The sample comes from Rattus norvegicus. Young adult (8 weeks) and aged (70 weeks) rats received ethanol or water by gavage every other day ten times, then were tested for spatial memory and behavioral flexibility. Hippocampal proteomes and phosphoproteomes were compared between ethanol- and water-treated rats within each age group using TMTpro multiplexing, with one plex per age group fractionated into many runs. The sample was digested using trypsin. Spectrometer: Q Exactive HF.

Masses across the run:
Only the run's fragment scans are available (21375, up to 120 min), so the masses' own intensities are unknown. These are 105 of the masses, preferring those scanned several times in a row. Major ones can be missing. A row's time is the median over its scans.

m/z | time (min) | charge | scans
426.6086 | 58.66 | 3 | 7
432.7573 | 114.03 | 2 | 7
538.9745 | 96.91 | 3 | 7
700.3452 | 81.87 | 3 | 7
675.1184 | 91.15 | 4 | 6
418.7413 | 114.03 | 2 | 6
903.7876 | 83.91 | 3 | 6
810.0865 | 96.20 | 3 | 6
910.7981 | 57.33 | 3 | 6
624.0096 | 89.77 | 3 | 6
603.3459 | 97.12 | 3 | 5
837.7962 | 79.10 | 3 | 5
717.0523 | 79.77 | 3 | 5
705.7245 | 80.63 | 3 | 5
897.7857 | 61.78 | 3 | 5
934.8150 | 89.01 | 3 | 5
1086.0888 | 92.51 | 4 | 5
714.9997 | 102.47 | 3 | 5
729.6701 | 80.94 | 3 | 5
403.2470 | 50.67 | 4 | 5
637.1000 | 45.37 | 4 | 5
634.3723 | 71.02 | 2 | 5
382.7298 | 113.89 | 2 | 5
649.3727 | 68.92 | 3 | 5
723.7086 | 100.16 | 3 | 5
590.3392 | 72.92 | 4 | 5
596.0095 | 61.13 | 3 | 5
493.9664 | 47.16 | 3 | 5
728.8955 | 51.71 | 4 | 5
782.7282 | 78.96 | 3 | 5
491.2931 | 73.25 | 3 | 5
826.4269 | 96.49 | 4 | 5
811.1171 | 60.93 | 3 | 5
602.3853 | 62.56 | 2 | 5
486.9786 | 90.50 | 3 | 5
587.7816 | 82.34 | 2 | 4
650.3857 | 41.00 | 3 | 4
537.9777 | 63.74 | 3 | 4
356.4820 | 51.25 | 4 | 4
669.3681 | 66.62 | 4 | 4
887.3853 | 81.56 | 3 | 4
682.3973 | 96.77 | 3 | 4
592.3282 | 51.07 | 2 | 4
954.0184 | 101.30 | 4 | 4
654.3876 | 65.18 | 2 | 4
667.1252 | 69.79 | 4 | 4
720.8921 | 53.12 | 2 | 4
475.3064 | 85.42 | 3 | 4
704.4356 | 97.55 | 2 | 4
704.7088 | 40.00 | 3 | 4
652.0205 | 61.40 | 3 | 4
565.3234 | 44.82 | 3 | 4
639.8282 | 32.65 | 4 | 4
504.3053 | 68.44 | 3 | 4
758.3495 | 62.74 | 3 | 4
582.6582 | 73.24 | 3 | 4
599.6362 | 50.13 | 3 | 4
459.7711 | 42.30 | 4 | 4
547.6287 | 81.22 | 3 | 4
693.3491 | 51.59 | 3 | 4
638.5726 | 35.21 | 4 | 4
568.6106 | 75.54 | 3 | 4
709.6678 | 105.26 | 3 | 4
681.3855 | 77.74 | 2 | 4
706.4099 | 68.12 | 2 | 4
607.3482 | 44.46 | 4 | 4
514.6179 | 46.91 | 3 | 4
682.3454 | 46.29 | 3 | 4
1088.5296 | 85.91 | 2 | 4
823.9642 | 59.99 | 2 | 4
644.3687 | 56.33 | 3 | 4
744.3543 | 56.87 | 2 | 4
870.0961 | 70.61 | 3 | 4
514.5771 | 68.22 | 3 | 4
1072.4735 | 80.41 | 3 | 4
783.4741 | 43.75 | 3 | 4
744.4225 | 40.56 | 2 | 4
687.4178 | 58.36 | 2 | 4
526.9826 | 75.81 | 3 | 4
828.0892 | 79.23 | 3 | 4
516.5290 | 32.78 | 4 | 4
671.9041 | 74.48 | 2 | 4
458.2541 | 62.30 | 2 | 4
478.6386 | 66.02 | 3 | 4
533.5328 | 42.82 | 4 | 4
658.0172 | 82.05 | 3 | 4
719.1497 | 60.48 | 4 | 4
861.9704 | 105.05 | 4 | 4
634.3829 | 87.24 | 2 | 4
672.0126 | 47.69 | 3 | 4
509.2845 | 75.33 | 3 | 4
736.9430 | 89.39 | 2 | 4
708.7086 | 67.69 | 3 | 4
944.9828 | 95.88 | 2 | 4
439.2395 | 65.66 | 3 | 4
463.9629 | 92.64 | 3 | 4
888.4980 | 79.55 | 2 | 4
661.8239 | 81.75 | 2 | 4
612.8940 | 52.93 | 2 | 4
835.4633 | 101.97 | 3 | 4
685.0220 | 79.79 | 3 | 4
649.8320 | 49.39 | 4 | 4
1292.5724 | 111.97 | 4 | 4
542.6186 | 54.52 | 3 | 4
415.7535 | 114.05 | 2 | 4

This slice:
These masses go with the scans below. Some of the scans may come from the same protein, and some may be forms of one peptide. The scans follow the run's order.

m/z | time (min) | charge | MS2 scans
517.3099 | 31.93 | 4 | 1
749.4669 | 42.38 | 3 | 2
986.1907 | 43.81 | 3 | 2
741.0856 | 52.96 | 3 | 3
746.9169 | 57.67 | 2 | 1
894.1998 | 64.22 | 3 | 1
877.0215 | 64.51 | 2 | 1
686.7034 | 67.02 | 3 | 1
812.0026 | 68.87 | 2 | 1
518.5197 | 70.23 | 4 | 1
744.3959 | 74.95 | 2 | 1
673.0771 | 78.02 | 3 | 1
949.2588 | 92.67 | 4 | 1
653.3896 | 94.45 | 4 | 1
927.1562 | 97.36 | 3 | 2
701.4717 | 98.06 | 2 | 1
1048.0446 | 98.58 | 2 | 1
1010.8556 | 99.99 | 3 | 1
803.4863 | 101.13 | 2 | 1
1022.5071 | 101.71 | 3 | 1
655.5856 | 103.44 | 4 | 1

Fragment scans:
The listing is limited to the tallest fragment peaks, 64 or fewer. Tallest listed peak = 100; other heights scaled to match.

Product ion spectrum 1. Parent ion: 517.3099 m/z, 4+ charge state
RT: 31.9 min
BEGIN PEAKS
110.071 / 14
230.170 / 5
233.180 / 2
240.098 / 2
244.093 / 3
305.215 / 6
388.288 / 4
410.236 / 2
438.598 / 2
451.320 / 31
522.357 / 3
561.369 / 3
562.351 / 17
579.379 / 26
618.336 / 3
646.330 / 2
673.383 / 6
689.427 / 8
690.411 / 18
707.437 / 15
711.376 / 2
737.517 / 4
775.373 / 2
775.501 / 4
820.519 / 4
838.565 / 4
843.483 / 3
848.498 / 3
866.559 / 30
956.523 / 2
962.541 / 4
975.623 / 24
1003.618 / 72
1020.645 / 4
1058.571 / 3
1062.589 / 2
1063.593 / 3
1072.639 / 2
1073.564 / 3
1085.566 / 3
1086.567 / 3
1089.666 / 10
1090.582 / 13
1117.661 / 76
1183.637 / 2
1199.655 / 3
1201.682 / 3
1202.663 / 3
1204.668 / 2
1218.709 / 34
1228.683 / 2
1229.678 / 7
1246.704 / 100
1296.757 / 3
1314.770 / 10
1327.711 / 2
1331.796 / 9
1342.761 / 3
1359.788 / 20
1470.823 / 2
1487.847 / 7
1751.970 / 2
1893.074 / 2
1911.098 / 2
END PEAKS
Fragment matches:
* 110.071 = immonium H
* 244.093 = int NE
* 305.215 = tag ion
* 451.320 = y1+
* 561.369 = y2-H2O+
* 562.351 = y2-NH3+
* 579.379 = y2+
* 689.427 = y3-H2O+
* 690.411 = y3-NH3+
* 707.437 = y3+
* 737.517 = b1+
* 820.519 = y4+
* 838.565 = a2+
* 866.559 = b2+
* 975.623 = a3+
* 1003.618 = b3+
* 1089.666 = a4+
* 1117.661 = b4+
* 1183.637 = y7-NH3+
* 1218.709 = a5+
* 1228.683 = b5-H2O+
* 1229.678 = b5-NH3+
* 1246.704 = b5+
* 1331.796 = a6+
* 1342.761 = b6-NH3+
* 1359.788 = b6+
* 1470.823 = b7-NH3+
* 1487.847 = b7+
Assignment: (+304.21)-K(+304.21)EHNELQQK(+304.21)
Assignment confidence: 0.99
Next best: none in contention

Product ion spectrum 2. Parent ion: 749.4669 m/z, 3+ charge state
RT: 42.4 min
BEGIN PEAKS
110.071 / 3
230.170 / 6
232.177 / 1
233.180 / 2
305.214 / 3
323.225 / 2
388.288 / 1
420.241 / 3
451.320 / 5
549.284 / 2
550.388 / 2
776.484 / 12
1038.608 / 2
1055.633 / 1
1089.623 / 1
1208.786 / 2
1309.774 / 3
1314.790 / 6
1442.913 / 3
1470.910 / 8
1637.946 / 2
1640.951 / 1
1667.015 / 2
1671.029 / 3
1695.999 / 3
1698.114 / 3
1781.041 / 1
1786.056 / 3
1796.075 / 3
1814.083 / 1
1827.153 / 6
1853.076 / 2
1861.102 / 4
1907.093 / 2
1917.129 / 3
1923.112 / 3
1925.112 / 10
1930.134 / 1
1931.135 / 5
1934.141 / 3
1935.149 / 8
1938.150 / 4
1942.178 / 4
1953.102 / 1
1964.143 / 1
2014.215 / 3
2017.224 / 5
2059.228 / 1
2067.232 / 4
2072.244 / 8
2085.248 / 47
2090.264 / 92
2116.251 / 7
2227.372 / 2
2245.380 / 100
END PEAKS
Fragment matches:
* 305.214 = tag ion
* 420.241 = b1+
* 451.320 = y1+
* 549.284 = b2+
* 550.388 = y2+
* 776.484 = y4+
* 1038.608 = b4+
* 1208.786 = y5+
* 1442.913 = a5+
* 1470.910 = b5+
* 1698.114 = y7+
* 1796.075 = b8+
* 1827.153 = y8+
Assignment: (+304.21)-DEGK(+304.21)K(+304.21)PEVK(+304.21)
Assignment confidence: 0.90
Next best: none in contention

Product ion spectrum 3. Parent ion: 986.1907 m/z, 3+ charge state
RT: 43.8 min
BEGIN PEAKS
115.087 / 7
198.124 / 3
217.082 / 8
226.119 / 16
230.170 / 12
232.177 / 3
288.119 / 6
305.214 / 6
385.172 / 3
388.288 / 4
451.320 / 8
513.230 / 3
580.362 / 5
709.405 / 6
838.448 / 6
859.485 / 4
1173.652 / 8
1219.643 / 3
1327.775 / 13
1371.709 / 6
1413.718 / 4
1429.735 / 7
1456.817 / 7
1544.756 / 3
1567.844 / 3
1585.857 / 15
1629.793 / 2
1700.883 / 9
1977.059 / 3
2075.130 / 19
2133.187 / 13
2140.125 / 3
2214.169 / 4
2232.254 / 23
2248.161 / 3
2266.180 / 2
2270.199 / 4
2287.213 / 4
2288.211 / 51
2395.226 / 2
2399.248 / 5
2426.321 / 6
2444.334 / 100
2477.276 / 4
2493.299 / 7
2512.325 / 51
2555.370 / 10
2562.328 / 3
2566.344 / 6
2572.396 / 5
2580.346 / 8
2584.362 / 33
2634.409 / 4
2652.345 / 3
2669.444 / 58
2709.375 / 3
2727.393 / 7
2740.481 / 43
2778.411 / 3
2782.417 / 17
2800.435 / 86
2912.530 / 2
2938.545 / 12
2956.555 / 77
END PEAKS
Fragment matches: no ion series assigned
Assignment: unassigned

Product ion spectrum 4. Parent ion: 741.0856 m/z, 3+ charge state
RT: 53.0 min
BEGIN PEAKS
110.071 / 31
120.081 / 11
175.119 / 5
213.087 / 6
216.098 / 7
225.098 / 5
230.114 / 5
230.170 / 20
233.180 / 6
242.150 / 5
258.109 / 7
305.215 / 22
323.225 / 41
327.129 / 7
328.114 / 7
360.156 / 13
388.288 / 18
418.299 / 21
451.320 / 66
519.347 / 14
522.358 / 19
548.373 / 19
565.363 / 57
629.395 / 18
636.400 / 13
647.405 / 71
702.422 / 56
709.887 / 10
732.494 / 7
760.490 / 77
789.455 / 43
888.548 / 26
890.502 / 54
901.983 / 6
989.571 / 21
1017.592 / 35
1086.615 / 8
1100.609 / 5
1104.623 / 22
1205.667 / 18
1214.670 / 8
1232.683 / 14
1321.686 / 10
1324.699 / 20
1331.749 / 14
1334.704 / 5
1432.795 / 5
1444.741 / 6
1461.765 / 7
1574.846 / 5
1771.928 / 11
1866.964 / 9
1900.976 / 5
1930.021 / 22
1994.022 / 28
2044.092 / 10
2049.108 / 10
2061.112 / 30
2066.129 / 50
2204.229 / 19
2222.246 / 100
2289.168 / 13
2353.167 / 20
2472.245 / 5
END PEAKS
Fragment matches:
* 110.071 = immonium H
* 216.098 = int SQ
* 225.098 = int SH
* 230.114 = int TQ
* 242.150 = int QI
* 258.109 = int QE
* 305.215 = tag ion
* 418.299 = b1+
* 451.320 = y1+
* 519.347 = b2+
* 565.363 = y2+
* 629.395 = b3-H2O+
* 647.405 = b3+
* 702.422 = y3+
* 732.494 = a4+
* 760.490 = b4+
* 789.455 = y4+
* 888.548 = b5+
* 890.502 = y5+
* 989.571 = y6+
* 1017.592 = b6+
* 1086.615 = b7-H2O+
* 1100.609 = y7-NH3+
* 1104.623 = b7+
* 1214.670 = b8-H2O+
* 1232.683 = b8+
* 1331.749 = b9+
* 1432.795 = b10+
* 1444.741 = y10-NH3+
* 1461.765 = y10+
* 1574.846 = y11+
Assignment: (+304.21)-LTQIQESQVTSHNK(+304.21)
Assignment confidence: 0.99
Next best: none in contention

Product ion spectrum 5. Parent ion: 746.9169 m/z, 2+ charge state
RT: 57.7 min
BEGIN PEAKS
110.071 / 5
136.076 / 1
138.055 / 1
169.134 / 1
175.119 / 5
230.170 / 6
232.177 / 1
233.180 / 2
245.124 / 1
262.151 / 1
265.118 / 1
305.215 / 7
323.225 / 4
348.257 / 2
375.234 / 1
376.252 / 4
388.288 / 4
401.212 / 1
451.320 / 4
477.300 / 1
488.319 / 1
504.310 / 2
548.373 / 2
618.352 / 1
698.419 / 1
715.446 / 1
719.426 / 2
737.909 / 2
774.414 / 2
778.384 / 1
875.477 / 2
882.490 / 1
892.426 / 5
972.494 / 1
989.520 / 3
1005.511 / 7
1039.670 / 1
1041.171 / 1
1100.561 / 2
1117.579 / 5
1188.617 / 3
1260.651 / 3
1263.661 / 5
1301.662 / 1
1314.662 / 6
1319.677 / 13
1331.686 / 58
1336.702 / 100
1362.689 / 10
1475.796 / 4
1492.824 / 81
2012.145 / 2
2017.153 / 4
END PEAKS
Fragment matches:
* 175.119 = y1+
* 245.124 = y2-NH3+
* 262.151 = y2+
* 305.215 = tag ion
* 348.257 = a1+
* 375.234 = y3+
* 376.252 = b1+
* 488.319 = y4+
* 504.310 = b2+
* 618.352 = b3+
* 698.419 = y6-NH3+
* 715.446 = y6+
* 737.909 = parent-H2O++
* 778.384 = b4+
* 875.477 = y7+
* 892.426 = b5+
* 972.494 = y8-NH3+
* 989.520 = y8+
* 1005.511 = b6+
* 1100.561 = y9-NH3+
* 1117.579 = y9+
* 1492.824 = parent+
Assignment: (+304.21)-AQNC(+57.02)NILLSR
Assignment confidence: 0.90
Next best: none in contention

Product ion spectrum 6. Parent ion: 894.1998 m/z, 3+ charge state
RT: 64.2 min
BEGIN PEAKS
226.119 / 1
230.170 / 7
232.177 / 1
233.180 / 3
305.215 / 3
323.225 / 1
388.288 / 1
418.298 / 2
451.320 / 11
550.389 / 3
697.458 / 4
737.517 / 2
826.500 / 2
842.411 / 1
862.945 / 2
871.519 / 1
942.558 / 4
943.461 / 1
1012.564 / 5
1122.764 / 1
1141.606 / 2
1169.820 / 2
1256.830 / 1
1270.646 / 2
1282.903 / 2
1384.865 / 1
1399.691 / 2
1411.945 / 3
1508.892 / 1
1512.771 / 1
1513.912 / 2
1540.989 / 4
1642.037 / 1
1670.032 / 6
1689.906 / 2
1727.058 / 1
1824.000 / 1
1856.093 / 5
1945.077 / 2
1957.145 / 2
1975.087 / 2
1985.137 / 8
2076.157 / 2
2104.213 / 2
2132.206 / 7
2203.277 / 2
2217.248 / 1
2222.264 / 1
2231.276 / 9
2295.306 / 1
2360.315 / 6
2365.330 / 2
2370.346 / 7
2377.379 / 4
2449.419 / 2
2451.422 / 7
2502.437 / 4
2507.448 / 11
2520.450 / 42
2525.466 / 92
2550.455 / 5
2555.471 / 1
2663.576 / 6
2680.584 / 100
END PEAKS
Fragment matches: no ion series assigned
Assignment: unknown

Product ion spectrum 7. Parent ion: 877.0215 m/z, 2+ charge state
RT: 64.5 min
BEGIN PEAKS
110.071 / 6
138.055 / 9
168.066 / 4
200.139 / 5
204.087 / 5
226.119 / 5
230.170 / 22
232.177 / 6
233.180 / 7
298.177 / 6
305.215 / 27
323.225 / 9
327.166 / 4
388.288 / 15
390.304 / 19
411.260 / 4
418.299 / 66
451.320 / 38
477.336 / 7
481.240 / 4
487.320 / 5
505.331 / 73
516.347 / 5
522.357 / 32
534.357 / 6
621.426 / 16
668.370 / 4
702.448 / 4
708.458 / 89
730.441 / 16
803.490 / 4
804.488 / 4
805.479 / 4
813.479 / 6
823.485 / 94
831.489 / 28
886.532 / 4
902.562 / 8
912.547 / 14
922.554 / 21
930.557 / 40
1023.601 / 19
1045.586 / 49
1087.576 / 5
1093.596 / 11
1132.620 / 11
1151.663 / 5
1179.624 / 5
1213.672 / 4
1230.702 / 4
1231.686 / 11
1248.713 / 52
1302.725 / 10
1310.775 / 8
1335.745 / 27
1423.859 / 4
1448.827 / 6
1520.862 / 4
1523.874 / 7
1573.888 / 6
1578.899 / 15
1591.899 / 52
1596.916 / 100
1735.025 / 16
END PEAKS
Fragment matches:
* 226.119 = int PQ
* 305.215 = tag ion
* 327.166 = int PQT
* 390.304 = a1+
* 418.299 = b1+
* 451.320 = y1+
* 477.336 = a2+
* 487.320 = b2-H2O+
* 505.331 = b2+
* 522.357 = y2+
* 621.426 = y3+
* 668.370 = y10++
* 702.448 = a4+
* 708.458 = y4+
* 730.441 = b4+
* 803.490 = a5+
* 805.479 = y5-H2O+
* 813.479 = b5-H2O+
* 823.485 = y5+
* 831.489 = b5+
* 902.562 = a6+
* 912.547 = b6-H2O+
* 922.554 = y6+
* 930.557 = b6+
* 1023.601 = y7+
* 1045.586 = b7+
* 1132.620 = b8+
* 1151.663 = y8+
* 1213.672 = b9-H2O+
* 1230.702 = y9-H2O+
* 1231.686 = b9+
* 1248.713 = y9+
* 1302.725 = b10+
* 1335.745 = y10+
Assignment: (+304.21)-LSPQTVN(+0.98)SVAK(+304.21)
Assignment confidence: 0.99
Next best: none in contention

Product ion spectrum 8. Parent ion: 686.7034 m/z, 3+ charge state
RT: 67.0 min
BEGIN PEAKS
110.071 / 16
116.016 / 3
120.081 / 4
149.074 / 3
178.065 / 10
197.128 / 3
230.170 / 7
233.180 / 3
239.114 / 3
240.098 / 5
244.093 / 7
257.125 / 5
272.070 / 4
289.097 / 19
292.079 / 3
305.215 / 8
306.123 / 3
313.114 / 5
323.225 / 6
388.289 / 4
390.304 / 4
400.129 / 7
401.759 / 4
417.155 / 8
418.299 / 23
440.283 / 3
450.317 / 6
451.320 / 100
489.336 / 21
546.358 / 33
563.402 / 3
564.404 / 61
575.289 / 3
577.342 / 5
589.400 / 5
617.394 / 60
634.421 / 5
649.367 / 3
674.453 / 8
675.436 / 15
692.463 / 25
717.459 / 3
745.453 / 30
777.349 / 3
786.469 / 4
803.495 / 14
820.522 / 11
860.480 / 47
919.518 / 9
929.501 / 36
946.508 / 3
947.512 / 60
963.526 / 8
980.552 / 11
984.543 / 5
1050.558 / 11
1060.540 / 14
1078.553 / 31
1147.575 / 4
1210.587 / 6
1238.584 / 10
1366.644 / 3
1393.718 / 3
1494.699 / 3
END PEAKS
Fragment matches:
* 244.093 = int QD
* 257.125 = int QQ
* 289.097 = int C(+57.02)Q
* 292.079 = int MC(+57.02)
* 305.215 = tag ion
* 390.304 = a1+
* 417.155 = int C(+57.02)QQ
* 418.299 = b1+
* 451.320 = y1+
* 489.336 = b2+
* 546.358 = b3+
* 564.404 = y2+
* 589.400 = a4+
* 617.394 = b4+
* 674.453 = y3-H2O+
* 675.436 = y3-NH3+
* 692.463 = y3+
* 717.459 = a5+
* 745.453 = b5+
* 803.495 = y4-NH3+
* 820.522 = y4+
* 860.480 = b6+
* 919.518 = a7+
* 929.501 = b7-H2O+
* 947.512 = b7+
* 963.526 = y5-NH3+
* 980.552 = y5+
* 1050.558 = a8+
* 1060.540 = b8-H2O+
* 1078.553 = b8+
* 1210.587 = a9+
* 1238.584 = b9+
* 1366.644 = b10+
* 1494.699 = b11+
Assignment: (+304.21)-LAGAQDSMC(+57.02)QQIK(+304.21)
Assignment confidence: 0.99
Next best: none in contention

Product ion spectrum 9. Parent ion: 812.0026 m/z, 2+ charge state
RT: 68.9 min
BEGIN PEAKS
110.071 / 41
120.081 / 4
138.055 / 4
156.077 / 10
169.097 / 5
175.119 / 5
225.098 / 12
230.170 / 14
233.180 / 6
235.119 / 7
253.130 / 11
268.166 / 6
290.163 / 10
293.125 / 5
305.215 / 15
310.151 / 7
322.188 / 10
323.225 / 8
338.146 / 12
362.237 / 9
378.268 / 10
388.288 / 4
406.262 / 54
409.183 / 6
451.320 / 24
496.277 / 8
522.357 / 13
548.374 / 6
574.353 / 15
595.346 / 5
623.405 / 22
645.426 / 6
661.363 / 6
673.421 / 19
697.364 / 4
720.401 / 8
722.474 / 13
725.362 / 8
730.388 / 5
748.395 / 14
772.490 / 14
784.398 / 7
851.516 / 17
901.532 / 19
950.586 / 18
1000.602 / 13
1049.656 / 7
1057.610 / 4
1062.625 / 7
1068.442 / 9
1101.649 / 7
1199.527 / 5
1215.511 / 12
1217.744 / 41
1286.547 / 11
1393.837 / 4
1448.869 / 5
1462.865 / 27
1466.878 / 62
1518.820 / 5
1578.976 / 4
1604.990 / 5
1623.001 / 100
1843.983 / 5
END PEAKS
Fragment matches:
* 268.166 = int PAV
* 305.215 = tag ion
* 378.268 = a1+
* 406.262 = b1+
* 451.320 = y1+
* 496.277 = int PAVVE
* 522.357 = y2+
* 574.353 = b3+
* 595.346 = int PAVVEV
* 623.405 = y3+
* 645.426 = a4+
* 673.421 = b4+
* 722.474 = y4+
* 772.490 = b5+
* 851.516 = y5+
* 901.532 = b6+
* 950.586 = y6+
* 1000.602 = b7+
* 1049.656 = y7+
* 1101.649 = b8+
* 1217.744 = y9+
* 1623.001 = parent+
Assignment: (+304.21)-TPAVVEVTAK(+304.21)
Assignment confidence: 0.99
Next best: none in contention

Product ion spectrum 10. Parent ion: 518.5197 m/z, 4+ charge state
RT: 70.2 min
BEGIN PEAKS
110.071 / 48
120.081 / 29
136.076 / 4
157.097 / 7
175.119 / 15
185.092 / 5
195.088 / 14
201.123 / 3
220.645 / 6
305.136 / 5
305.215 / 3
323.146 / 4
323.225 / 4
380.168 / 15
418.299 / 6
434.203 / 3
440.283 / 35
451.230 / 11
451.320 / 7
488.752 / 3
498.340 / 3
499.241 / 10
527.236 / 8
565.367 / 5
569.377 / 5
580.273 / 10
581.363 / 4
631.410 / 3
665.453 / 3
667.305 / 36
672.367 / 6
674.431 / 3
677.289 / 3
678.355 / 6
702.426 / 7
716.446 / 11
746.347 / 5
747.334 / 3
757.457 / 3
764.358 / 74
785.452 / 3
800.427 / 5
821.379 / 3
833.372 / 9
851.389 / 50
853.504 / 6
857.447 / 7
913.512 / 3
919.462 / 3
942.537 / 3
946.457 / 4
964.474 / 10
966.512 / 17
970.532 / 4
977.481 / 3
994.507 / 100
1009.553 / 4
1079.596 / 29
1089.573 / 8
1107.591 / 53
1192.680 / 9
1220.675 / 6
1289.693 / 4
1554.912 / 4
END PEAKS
Fragment matches:
* 110.071 = immonium H
* 120.081 = immonium F
* 136.076 = immonium Y
* 157.097 = int SP-CO
* 175.119 = y1+
* 185.092 = int SP
* 201.123 = int IS
* 305.215 = tag ion
* 434.203 = y3-NH3+
* 451.230 = y3+
* 488.752 = b6-H2O++
* 580.273 = y4+
* 667.305 = y5+
* 746.347 = y6-H2O+
* 747.334 = y6-NH3+
* 764.358 = y6+
* 833.372 = y7-H2O+
* 851.389 = y7+
* 946.457 = y8-H2O+
* 964.474 = y8+
* 966.512 = a6+
* 977.481 = b6-NH3+
* 994.507 = b6+
* 1079.596 = a7+
* 1089.573 = b7-H2O+
* 1107.591 = b7+
* 1192.680 = a8+
* 1220.675 = b8+
* 1289.693 = b9-H2O+
Assignment: (+304.21)-HGQGFYLISPSEFER
Assignment confidence: 0.99
Next best: none in contention

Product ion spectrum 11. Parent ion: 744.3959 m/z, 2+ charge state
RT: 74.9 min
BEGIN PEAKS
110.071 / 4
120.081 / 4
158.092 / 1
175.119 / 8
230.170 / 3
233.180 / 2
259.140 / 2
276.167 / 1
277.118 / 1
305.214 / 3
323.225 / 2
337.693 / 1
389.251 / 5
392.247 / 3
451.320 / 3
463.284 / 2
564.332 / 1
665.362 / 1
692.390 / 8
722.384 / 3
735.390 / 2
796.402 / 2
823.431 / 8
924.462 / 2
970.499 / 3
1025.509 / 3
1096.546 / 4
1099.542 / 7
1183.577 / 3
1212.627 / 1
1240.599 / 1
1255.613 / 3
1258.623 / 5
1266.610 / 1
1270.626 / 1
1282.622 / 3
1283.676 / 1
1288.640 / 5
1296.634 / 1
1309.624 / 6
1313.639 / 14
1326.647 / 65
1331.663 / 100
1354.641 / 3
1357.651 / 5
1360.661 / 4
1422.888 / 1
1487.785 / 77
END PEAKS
Fragment matches:
* 120.081 = immonium F
* 158.092 = y1-NH3+
* 175.119 = y1+
* 259.140 = y2-NH3+
* 276.167 = y2+
* 305.214 = tag ion
* 389.251 = y3+
* 392.247 = b1+
* 463.284 = b2+
* 564.332 = b3+
* 665.362 = y5+
* 692.390 = b4+
* 735.390 = parent-H2O++
* 796.402 = y6+
* 823.431 = b5+
* 924.462 = y7+
* 970.499 = b6+
* 1025.509 = y8+
* 1096.546 = y9+
* 1099.542 = b7+
* 1212.627 = b8+
* 1487.785 = parent+
Assignment: (+304.21)-SATQMFELTR
Assignment confidence: 0.99
Next best: none in contention

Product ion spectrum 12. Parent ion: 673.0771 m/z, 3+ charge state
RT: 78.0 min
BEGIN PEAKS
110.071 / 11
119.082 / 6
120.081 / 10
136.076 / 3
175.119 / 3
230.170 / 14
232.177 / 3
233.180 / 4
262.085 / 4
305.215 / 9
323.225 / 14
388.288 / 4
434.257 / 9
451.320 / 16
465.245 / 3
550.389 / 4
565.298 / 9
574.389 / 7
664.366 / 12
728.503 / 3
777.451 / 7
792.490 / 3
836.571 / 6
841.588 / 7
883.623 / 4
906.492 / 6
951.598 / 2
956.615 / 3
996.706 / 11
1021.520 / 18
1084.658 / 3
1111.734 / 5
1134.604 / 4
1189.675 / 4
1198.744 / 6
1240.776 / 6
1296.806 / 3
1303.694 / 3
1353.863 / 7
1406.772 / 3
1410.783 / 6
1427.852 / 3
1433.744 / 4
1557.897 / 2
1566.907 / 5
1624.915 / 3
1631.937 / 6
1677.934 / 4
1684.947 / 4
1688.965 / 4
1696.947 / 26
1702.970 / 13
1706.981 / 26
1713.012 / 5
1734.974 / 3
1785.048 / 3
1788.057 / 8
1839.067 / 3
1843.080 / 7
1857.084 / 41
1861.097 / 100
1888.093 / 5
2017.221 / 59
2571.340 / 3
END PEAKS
Fragment matches:
* 305.215 = tag ion
* 434.257 = b1+
* 451.320 = y1+
* 565.298 = b2+
* 664.366 = b3+
* 777.451 = b4+
* 792.490 = y8++
* 883.623 = y2+
* 906.492 = b5+
* 996.706 = y3+
* 1021.520 = b6+
* 1111.734 = y4+
* 1134.604 = b7+
* 1240.776 = y5+
* 1353.863 = y6+
* 1566.907 = b8+
* 2017.221 = parent+
Assignment: (+304.21)-EMVLEDLK(+304.21)K(+304.21)
Assignment confidence: 0.99
Next best: none in contention

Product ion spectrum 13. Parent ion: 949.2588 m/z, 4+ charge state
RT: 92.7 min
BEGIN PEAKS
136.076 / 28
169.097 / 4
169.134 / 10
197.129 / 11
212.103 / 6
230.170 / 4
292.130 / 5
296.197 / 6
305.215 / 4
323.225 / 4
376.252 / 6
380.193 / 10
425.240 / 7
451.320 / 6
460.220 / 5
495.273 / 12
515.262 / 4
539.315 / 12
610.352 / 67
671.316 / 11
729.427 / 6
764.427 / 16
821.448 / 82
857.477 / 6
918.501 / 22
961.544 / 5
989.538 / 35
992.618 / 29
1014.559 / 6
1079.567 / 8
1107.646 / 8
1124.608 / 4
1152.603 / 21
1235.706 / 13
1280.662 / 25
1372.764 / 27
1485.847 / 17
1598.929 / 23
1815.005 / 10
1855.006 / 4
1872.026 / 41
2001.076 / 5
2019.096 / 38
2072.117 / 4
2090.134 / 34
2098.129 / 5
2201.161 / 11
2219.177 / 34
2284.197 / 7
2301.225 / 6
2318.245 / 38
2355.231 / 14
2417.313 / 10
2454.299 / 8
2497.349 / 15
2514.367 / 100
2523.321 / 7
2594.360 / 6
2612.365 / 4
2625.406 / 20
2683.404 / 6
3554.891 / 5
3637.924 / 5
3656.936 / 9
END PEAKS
Fragment matches:
* 136.076 = immonium Y
* 169.097 = int AP
* 169.134 = int PV-CO
* 197.129 = int PV
* 212.103 = int PGG
* 292.130 = int YQ
* 296.197 = int PVV
* 305.215 = tag ion
* 376.252 = b1+
* 380.193 = int PGGPA
* 425.240 = int PVVE
* 451.320 = y1+
* 460.220 = int PAYQ
* 539.315 = b2+
* 610.352 = b3+
* 764.427 = b5+
* 821.448 = b6+
* 857.477 = y12++
* 918.501 = b7+
* 961.544 = a8+
* 989.538 = b8+
* 992.618 = y6+
* 1107.646 = y7+
* 1124.608 = a9+
* 1152.603 = b9+
* 1235.706 = y8+
* 1280.662 = b10+
* 1372.764 = y9+
* 1485.847 = y10+
* 1598.929 = y11+
* 1815.005 = y13+
* 1855.006 = y14-NH3+
* 1872.026 = y14+
* 2001.076 = y15-H2O+
* 2019.096 = y15+
* 2072.117 = y16-H2O+
* 2090.134 = y16+
* 2201.161 = y17-H2O+
* 2219.177 = y17+
* 2301.225 = y18-NH3+
* 2318.245 = y18+
* 2417.313 = y19+
* 2497.349 = y20-NH3+
* 2514.367 = y20+
* 2625.406 = y21-NH3+
Assignment: (+304.21)-AYAPGGPAYQPVVEAFGTDILHQDGTINRK(+304.21)
Assignment confidence: 0.99
Next best: none in contention

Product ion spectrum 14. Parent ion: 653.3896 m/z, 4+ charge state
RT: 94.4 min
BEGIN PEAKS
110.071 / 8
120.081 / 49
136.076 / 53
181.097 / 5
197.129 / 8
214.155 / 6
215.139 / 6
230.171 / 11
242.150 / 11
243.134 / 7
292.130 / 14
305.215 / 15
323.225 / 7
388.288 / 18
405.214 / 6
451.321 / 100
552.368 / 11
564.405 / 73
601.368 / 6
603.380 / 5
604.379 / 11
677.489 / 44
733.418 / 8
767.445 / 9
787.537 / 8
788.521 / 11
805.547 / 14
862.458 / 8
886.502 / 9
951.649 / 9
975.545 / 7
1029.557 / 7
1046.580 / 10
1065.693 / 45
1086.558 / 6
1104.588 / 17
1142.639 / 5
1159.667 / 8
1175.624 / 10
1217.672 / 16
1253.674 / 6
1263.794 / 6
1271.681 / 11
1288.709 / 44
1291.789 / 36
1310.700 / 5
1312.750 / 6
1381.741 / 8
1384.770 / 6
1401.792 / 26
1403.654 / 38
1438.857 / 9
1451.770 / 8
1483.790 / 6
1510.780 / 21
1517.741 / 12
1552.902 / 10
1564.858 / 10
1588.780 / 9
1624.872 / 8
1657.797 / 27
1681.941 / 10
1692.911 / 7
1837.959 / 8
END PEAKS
Fragment matches:
* 136.076 = immonium Y
* 214.155 = int QI-CO
* 215.139 = a2+
* 242.150 = int QI
* 243.134 = b2+
* 292.130 = int YQ
* 305.215 = tag ion
* 405.214 = int LYQ
* 451.321 = y1+
* 564.405 = y2+
* 604.379 = int NGK(+304.21)
* 677.489 = y3+
* 733.418 = int ENGK(+304.21)
* 787.537 = y4-H2O+
* 788.521 = y4-NH3+
* 805.547 = y4+
* 975.545 = b6+
* 1104.588 = b7+
* 1217.672 = b8+
* 1271.681 = b9-NH3+
* 1288.709 = b9+
* 1384.770 = b10-NH3+
* 1401.792 = b10+
* 1564.858 = b11+
* 1692.911 = b12+
Assignment: LENGK(+304.21)EELALYQIQLLK(+304.21)
Assignment confidence: 0.99
Next best: none in contention

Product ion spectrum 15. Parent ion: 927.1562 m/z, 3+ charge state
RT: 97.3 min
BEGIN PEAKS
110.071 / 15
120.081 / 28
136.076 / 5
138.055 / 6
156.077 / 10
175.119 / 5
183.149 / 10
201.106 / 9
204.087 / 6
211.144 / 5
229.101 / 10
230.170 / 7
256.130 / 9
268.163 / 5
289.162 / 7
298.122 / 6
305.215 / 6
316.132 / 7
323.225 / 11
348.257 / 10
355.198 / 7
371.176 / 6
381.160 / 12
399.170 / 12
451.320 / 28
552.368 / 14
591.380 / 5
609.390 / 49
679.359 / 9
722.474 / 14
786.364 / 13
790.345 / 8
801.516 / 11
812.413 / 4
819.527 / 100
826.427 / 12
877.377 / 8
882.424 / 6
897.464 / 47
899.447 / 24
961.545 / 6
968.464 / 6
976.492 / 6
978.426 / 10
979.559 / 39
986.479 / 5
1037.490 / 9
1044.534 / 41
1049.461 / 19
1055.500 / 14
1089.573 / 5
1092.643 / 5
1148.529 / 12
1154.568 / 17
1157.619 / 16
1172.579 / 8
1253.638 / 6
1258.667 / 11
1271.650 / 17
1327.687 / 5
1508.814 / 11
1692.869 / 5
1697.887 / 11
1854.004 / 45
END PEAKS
Fragment matches: no ion series assigned
Assignment: unidentified

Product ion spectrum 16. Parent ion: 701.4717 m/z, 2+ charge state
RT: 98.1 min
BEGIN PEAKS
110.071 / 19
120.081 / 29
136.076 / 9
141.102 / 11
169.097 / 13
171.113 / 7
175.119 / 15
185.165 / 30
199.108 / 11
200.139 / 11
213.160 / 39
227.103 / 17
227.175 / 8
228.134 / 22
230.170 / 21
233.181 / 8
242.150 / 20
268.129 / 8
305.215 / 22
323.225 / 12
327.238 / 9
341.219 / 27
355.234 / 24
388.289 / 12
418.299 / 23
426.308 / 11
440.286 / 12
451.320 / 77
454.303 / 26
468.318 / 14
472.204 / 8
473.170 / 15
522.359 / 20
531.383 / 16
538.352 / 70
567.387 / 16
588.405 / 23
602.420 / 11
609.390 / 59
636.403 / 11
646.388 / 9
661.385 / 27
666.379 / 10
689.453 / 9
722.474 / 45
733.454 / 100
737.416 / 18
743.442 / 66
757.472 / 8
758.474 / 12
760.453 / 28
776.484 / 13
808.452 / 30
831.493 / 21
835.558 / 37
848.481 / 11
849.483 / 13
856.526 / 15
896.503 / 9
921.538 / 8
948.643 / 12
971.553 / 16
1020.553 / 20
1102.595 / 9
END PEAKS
Fragment matches:
* 185.165 = a2+
* 213.160 = b2+
* 242.150 = int LGA
* 305.215 = tag ion
* 341.219 = int VLGA
* 355.234 = int LGAI
* 426.308 = a5+
* 451.320 = y1+
* 454.303 = b5+
* 538.352 = y2+
* 567.387 = b6+
* 609.390 = y3+
* 722.474 = y4+
* 835.558 = y5+
* 948.643 = y6+
Assignment: IVLGAILLASK(+304.21)
Assignment confidence: 0.99
Next best: none in contention

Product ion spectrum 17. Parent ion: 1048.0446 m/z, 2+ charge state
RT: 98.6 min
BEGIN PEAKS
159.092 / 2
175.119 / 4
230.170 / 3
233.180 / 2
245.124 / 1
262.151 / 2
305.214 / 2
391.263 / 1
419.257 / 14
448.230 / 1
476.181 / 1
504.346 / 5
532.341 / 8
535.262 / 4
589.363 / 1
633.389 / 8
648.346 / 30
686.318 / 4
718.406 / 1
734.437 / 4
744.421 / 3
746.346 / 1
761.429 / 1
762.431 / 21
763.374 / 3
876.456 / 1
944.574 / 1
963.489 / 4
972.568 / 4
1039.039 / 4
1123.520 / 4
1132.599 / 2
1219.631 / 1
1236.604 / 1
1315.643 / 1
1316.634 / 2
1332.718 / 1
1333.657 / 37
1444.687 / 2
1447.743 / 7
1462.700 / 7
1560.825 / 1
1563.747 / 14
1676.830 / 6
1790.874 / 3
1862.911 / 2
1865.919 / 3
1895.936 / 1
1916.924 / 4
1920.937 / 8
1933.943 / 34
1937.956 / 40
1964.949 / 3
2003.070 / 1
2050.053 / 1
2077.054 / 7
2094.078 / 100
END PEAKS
Fragment matches:
* 159.092 = immonium W
* 175.119 = y1+
* 245.124 = y2-NH3+
* 262.151 = y2+
* 305.214 = tag ion
* 391.263 = a1+
* 419.257 = b1+
* 448.230 = y3+
* 476.181 = int C(+57.02)SLD
* 504.346 = a2+
* 532.341 = b2+
* 535.262 = y4+
* 633.389 = b3+
* 648.346 = y5+
* 686.318 = int PLC(+57.02)SLD
* 734.437 = a4+
* 744.421 = b4-H2O+
* 746.346 = y6-NH3+
* 762.431 = b4+
* 763.374 = y6+
* 876.456 = y7+
* 944.574 = a6+
* 963.489 = y8+
* 972.568 = b6+
* 1039.039 = parent-H2O++
* 1123.520 = y9+
* 1132.599 = b7+
* 1219.631 = b8+
* 1236.604 = y10+
* 1315.643 = y11-H2O+
* 1316.634 = y11-NH3+
* 1332.718 = b9+
* 1333.657 = y11+
* 1444.687 = y12-H2O+
* 1447.743 = b10+
* 1462.700 = y12+
* 1560.825 = b11+
* 1563.747 = y13+
* 1676.830 = y14+
Assignment: (+304.21)-NITEPLC(+57.02)SLDISWSR
Assignment confidence: 0.99
Next best: none in contention

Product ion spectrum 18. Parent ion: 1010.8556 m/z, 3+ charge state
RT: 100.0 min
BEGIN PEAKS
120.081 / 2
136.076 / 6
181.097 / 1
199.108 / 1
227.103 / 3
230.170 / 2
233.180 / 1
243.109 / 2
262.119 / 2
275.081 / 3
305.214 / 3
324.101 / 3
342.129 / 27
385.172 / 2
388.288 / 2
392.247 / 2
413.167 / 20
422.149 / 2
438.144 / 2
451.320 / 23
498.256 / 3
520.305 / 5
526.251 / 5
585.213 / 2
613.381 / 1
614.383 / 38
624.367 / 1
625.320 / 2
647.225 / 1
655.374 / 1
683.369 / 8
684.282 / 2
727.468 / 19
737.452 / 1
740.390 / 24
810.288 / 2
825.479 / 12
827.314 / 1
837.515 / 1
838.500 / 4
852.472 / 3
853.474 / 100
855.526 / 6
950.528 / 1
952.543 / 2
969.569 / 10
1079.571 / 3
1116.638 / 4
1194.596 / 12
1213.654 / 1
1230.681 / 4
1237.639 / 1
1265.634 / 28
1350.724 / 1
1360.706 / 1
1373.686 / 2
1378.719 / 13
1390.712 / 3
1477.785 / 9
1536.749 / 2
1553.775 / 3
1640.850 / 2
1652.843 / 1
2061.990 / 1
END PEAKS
Fragment matches:
* 120.081 = immonium F
* 136.076 = immonium Y
* 199.108 = int PE-CO
* 227.103 = int PE
* 243.109 = int NQ
* 262.119 = int NF
* 275.081 = int C(+57.02)N
* 305.214 = tag ion
* 324.101 = int YC(+57.02)
* 342.129 = int PED
* 392.247 = b1+
* 413.167 = int PEDA
* 422.149 = int C(+57.02)NF
* 438.144 = int YC(+57.02)N
* 451.320 = y1+
* 520.305 = b2+
* 526.251 = int PEDAI
* 585.213 = int YC(+57.02)NF
* 614.383 = y2+
* 625.320 = int PEDAIV
* 655.374 = a3+
* 683.369 = b3+
* 727.468 = y3+
* 740.390 = b4+
* 825.479 = a5+
* 837.515 = y4-H2O+
* 838.500 = y4-NH3+
* 853.474 = b5+
* 855.526 = y4+
* 950.528 = b6+
* 952.543 = y5-NH3+
* 969.569 = y5+
* 1079.571 = b7+
* 1116.638 = y6+
* 1194.596 = b8+
* 1213.654 = y7-NH3+
* 1230.681 = y7+
* 1237.639 = a9+
* 1265.634 = b9+
* 1350.724 = a10+
* 1360.706 = b10-H2O+
* 1373.686 = y8-NH3+
* 1378.719 = b10+
* 1390.712 = y8+
* 1477.785 = b11+
* 1536.749 = y9-NH3+
* 1553.775 = y9+
* 1640.850 = b12+
* 1652.843 = y10+
* 2061.990 = b15+
Assignment: (+304.21)-SQYGLPEDAIVYC(+57.02)NFNQLYK(+304.21)
Assignment confidence: 0.99
Next best: none in contention

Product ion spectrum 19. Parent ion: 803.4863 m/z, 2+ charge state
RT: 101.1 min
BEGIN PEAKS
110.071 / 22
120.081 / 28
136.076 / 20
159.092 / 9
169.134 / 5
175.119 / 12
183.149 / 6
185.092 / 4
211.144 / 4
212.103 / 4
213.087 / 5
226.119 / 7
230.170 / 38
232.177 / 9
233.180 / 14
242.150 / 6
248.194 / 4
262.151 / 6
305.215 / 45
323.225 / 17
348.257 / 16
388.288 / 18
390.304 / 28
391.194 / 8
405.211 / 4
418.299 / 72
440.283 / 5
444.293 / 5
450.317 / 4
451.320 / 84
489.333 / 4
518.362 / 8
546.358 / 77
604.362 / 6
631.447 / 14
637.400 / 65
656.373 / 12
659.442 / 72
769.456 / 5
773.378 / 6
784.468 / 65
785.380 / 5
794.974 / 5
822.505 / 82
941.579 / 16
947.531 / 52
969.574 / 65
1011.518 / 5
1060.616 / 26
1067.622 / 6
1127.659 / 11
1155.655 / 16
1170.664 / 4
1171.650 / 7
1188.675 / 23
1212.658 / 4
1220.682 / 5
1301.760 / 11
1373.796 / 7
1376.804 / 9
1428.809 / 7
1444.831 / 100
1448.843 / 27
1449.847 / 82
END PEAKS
Fragment matches:
* 120.081 = immonium F
* 136.076 = immonium Y
* 159.092 = immonium W
* 242.150 = int QL
* 305.215 = tag ion
* 390.304 = a1+
* 405.211 = int QLY
* 418.299 = b1+
* 451.320 = y1+
* 518.362 = a2+
* 546.358 = b2+
* 631.447 = a3+
* 637.400 = y2+
* 659.442 = b3+
* 784.468 = y3+
* 794.974 = parent-NH3++
* 822.505 = b4+
* 941.579 = a5+
* 947.531 = y4+
* 969.574 = b5+
* 1060.616 = y5+
* 1127.659 = a6+
* 1155.655 = b6+
* 1171.650 = y6-NH3+
* 1188.675 = y6+
Assignment: (+304.21)-LQLYFWK(+304.21)
Assignment confidence: 0.99
Next best: none in contention

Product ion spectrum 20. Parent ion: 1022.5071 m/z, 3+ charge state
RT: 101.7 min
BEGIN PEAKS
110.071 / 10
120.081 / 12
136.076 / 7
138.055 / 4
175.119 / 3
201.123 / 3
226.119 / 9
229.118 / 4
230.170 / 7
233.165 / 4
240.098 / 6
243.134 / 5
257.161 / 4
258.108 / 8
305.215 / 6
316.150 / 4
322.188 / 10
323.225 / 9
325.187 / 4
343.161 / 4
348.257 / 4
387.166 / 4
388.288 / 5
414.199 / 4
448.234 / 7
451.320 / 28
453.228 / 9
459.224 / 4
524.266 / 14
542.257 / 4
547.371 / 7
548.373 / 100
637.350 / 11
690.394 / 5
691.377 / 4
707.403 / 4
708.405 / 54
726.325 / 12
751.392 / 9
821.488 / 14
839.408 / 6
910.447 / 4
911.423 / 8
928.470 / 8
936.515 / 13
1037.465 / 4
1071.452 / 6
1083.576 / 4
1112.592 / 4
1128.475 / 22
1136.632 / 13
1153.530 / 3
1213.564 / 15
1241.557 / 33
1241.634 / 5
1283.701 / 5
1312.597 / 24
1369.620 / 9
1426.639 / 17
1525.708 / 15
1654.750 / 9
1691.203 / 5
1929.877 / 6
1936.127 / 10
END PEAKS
Fragment matches:
* 110.071 = immonium H
* 120.081 = immonium F
* 201.123 = int IS
* 229.118 = int VE
* 240.098 = int EQ-H2O
* 258.108 = int EQ
* 305.215 = tag ion
* 316.150 = int ISD
* 322.188 = b3+
* 343.161 = int GGVE
* 414.199 = int GVEQ
* 451.320 = y1+
* 453.228 = b4+
* 524.266 = b5+
* 548.373 = y2+
* 637.350 = b6+
* 690.394 = y3-H2O+
* 691.377 = y3-NH3+
* 708.405 = y3+
* 751.392 = b7+
* 821.488 = y4+
* 911.423 = b8+
* 936.515 = y5+
* 1071.452 = b9+
* 1128.475 = b10+
* 1136.632 = y7+
* 1213.564 = a11+
* 1241.557 = b11+
* 1283.701 = y8+
* 1312.597 = b12+
* 1369.620 = b13+
* 1426.639 = b14+
* 1525.708 = b15+
* 1654.750 = b16+
* 1929.877 = b18+
Assignment: AIHMALNC(+57.02)C(+57.02)GIAGGVEQFISDIC(+57.02)PK(+304.21)
Assignment confidence: 0.99
Next best: none in contention

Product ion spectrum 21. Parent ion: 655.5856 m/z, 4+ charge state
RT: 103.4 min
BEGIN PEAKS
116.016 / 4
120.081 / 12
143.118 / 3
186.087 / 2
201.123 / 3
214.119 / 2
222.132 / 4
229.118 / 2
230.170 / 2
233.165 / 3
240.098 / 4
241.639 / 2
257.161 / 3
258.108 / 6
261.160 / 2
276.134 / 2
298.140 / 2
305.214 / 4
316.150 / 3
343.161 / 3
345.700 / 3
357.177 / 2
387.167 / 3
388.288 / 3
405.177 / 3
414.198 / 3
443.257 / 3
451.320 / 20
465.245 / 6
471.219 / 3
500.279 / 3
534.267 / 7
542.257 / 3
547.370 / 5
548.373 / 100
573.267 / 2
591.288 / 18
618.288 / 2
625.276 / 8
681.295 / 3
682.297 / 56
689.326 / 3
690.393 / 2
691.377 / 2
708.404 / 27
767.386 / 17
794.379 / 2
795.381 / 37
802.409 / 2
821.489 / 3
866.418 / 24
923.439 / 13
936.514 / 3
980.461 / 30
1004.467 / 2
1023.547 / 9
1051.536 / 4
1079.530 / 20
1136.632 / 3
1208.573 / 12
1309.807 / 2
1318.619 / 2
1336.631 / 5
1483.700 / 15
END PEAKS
Against scan 20, this peptide measures about 446.19 Da lighter. Recurring here: scan 20's y1+, y2+, y3+, y4+, y5+ and y7+. Moved by the same mass: that scan's b8+ to 465.245 (b1+ here), b9+ to 625.276 (b2+ here), b10+ to 682.297 (b3+ here), b11+ to 795.381 (b4+ here), b12+ to 866.418 (b5+ here).
Fragment matches:
* 120.081 = immonium F
* 186.087 = int AGG
* 201.123 = int IS
* 214.119 = int GGV
* 229.118 = int VE
* 233.165 = int FI-CO
* 240.098 = int EQ-H2O
* 258.108 = int EQ
* 261.160 = int FI
* 276.134 = int QF
* 298.140 = int ISD-H2O
* 305.214 = tag ion
* 316.150 = int ISD
* 343.161 = int GGVE
* 357.177 = int VEQ
* 387.167 = int EQF-H2O
* 405.177 = int EQF
* 414.198 = int GVEQ
* 451.320 = y1+
* 465.245 = b1+
* 548.373 = y2+
* 625.276 = b2+
* 682.297 = b3+
* 690.393 = y3-H2O+
* 691.377 = y3-NH3+
* 708.404 = y3+
* 767.386 = a4+
* 795.381 = b4+
* 821.489 = y4+
* 866.418 = b5+
* 923.439 = b6+
* 936.514 = y5+
* 980.461 = b7+
* 1023.547 = y6+
* 1051.536 = a8+
* 1079.530 = b8+
* 1136.632 = y7+
* 1208.573 = b9+
* 1318.619 = b10-H2O+
* 1336.631 = b10+
* 1483.700 = b11+
Assignment: (+304.21)-C(+57.02)C(+57.02)GIAGGVEQFISDIC(+57.02)PK(+304.21)
Assignment confidence: 0.99
Next best: none in contention

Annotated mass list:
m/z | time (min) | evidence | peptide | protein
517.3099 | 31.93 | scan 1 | (+304.21)-K(+304.21)EHNELQQK(+304.21) | Daam1
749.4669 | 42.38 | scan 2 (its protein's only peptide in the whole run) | (+304.21)-DEGK(+304.21)K(+304.21)PEVK(+304.21) | Psip1 (rests on one peptide)
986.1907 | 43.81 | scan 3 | unlabelled | -
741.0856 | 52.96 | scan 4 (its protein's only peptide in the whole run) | (+304.21)-LTQIQESQVTSHNK(+304.21) | Rtf1 (rests on one peptide)
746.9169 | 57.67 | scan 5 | (+304.21)-AQNC(+57.02)NILLSR | Daam1
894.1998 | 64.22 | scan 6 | unlabelled | -
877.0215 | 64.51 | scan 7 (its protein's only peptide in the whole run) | (+304.21)-LSPQTVN(+0.98)SVAK(+304.21) | Sri (rests on one peptide)
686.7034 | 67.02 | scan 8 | (+304.21)-LAGAQDSMC(+57.02)QQIK(+304.21) | Hip1
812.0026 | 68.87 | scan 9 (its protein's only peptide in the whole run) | (+304.21)-TPAVVEVTAK(+304.21) | Vxn (rests on one peptide)
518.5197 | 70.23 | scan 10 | (+304.21)-HGQGFYLISPSEFER | Llgl1
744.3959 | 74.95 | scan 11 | (+304.21)-SATQMFELTR | Daam1
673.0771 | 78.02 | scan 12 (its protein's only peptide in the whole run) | (+304.21)-EMVLEDLK(+304.21)K(+304.21) | Rb1cc1 (rests on one peptide)
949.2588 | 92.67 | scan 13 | (+304.21)-AYAPGGPAYQPVVEAFGTDILHQDGTINRK(+304.21) | Coasy
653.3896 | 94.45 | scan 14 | LENGK(+304.21)EELALYQIQLLK(+304.21) | Coasy
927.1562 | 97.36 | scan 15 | unlabelled | -
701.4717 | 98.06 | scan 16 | IVLGAILLASK(+304.21) | Similar to 5730405I09Rik protein (Predicted), isoform CRA_b (A6KPN3)
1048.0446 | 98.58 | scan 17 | (+304.21)-NITEPLC(+57.02)SLDISWSR | Llgl1
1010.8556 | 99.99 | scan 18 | (+304.21)-SQYGLPEDAIVYC(+57.02)NFNQLYK(+304.21) | Ogt
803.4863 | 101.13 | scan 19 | (+304.21)-LQLYFWK(+304.21) | Vps39
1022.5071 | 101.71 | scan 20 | AIHMALNC(+57.02)C(+57.02)GIAGGVEQFISDIC(+57.02)PK(+304.21) | Cd9
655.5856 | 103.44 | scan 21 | (+304.21)-C(+57.02)C(+57.02)GIAGGVEQFISDIC(+57.02)PK(+304.21) | Cd9

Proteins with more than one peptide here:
- Scans 1, 5 and 11: 3 peptides of Disheveled-associated activator of morphogenesis 1 (Daam1, A0A8I6GM04). These scans cover residues 359-368, 457-465 and 693-702 of its 1078 residues.
- Scans 10 and 17: 2 peptides of Lethal(2) giant larvae protein homolog 1 (Llgl1, G3V6I1). These scans cover residues 919-933 and 940-954 of its 1067 residues.
- Scans 13 and 14: 2 peptides of Bifunctional coenzyme A synthase (Coasy, Q5XIA5). These scans cover residues 302-318 and 394-423 of its 563 residues.
- Scans 20 and 21: 2 peptides of CD9 antigen (Cd9, P40241). These scans cover residues 143-167 of its 226 residues.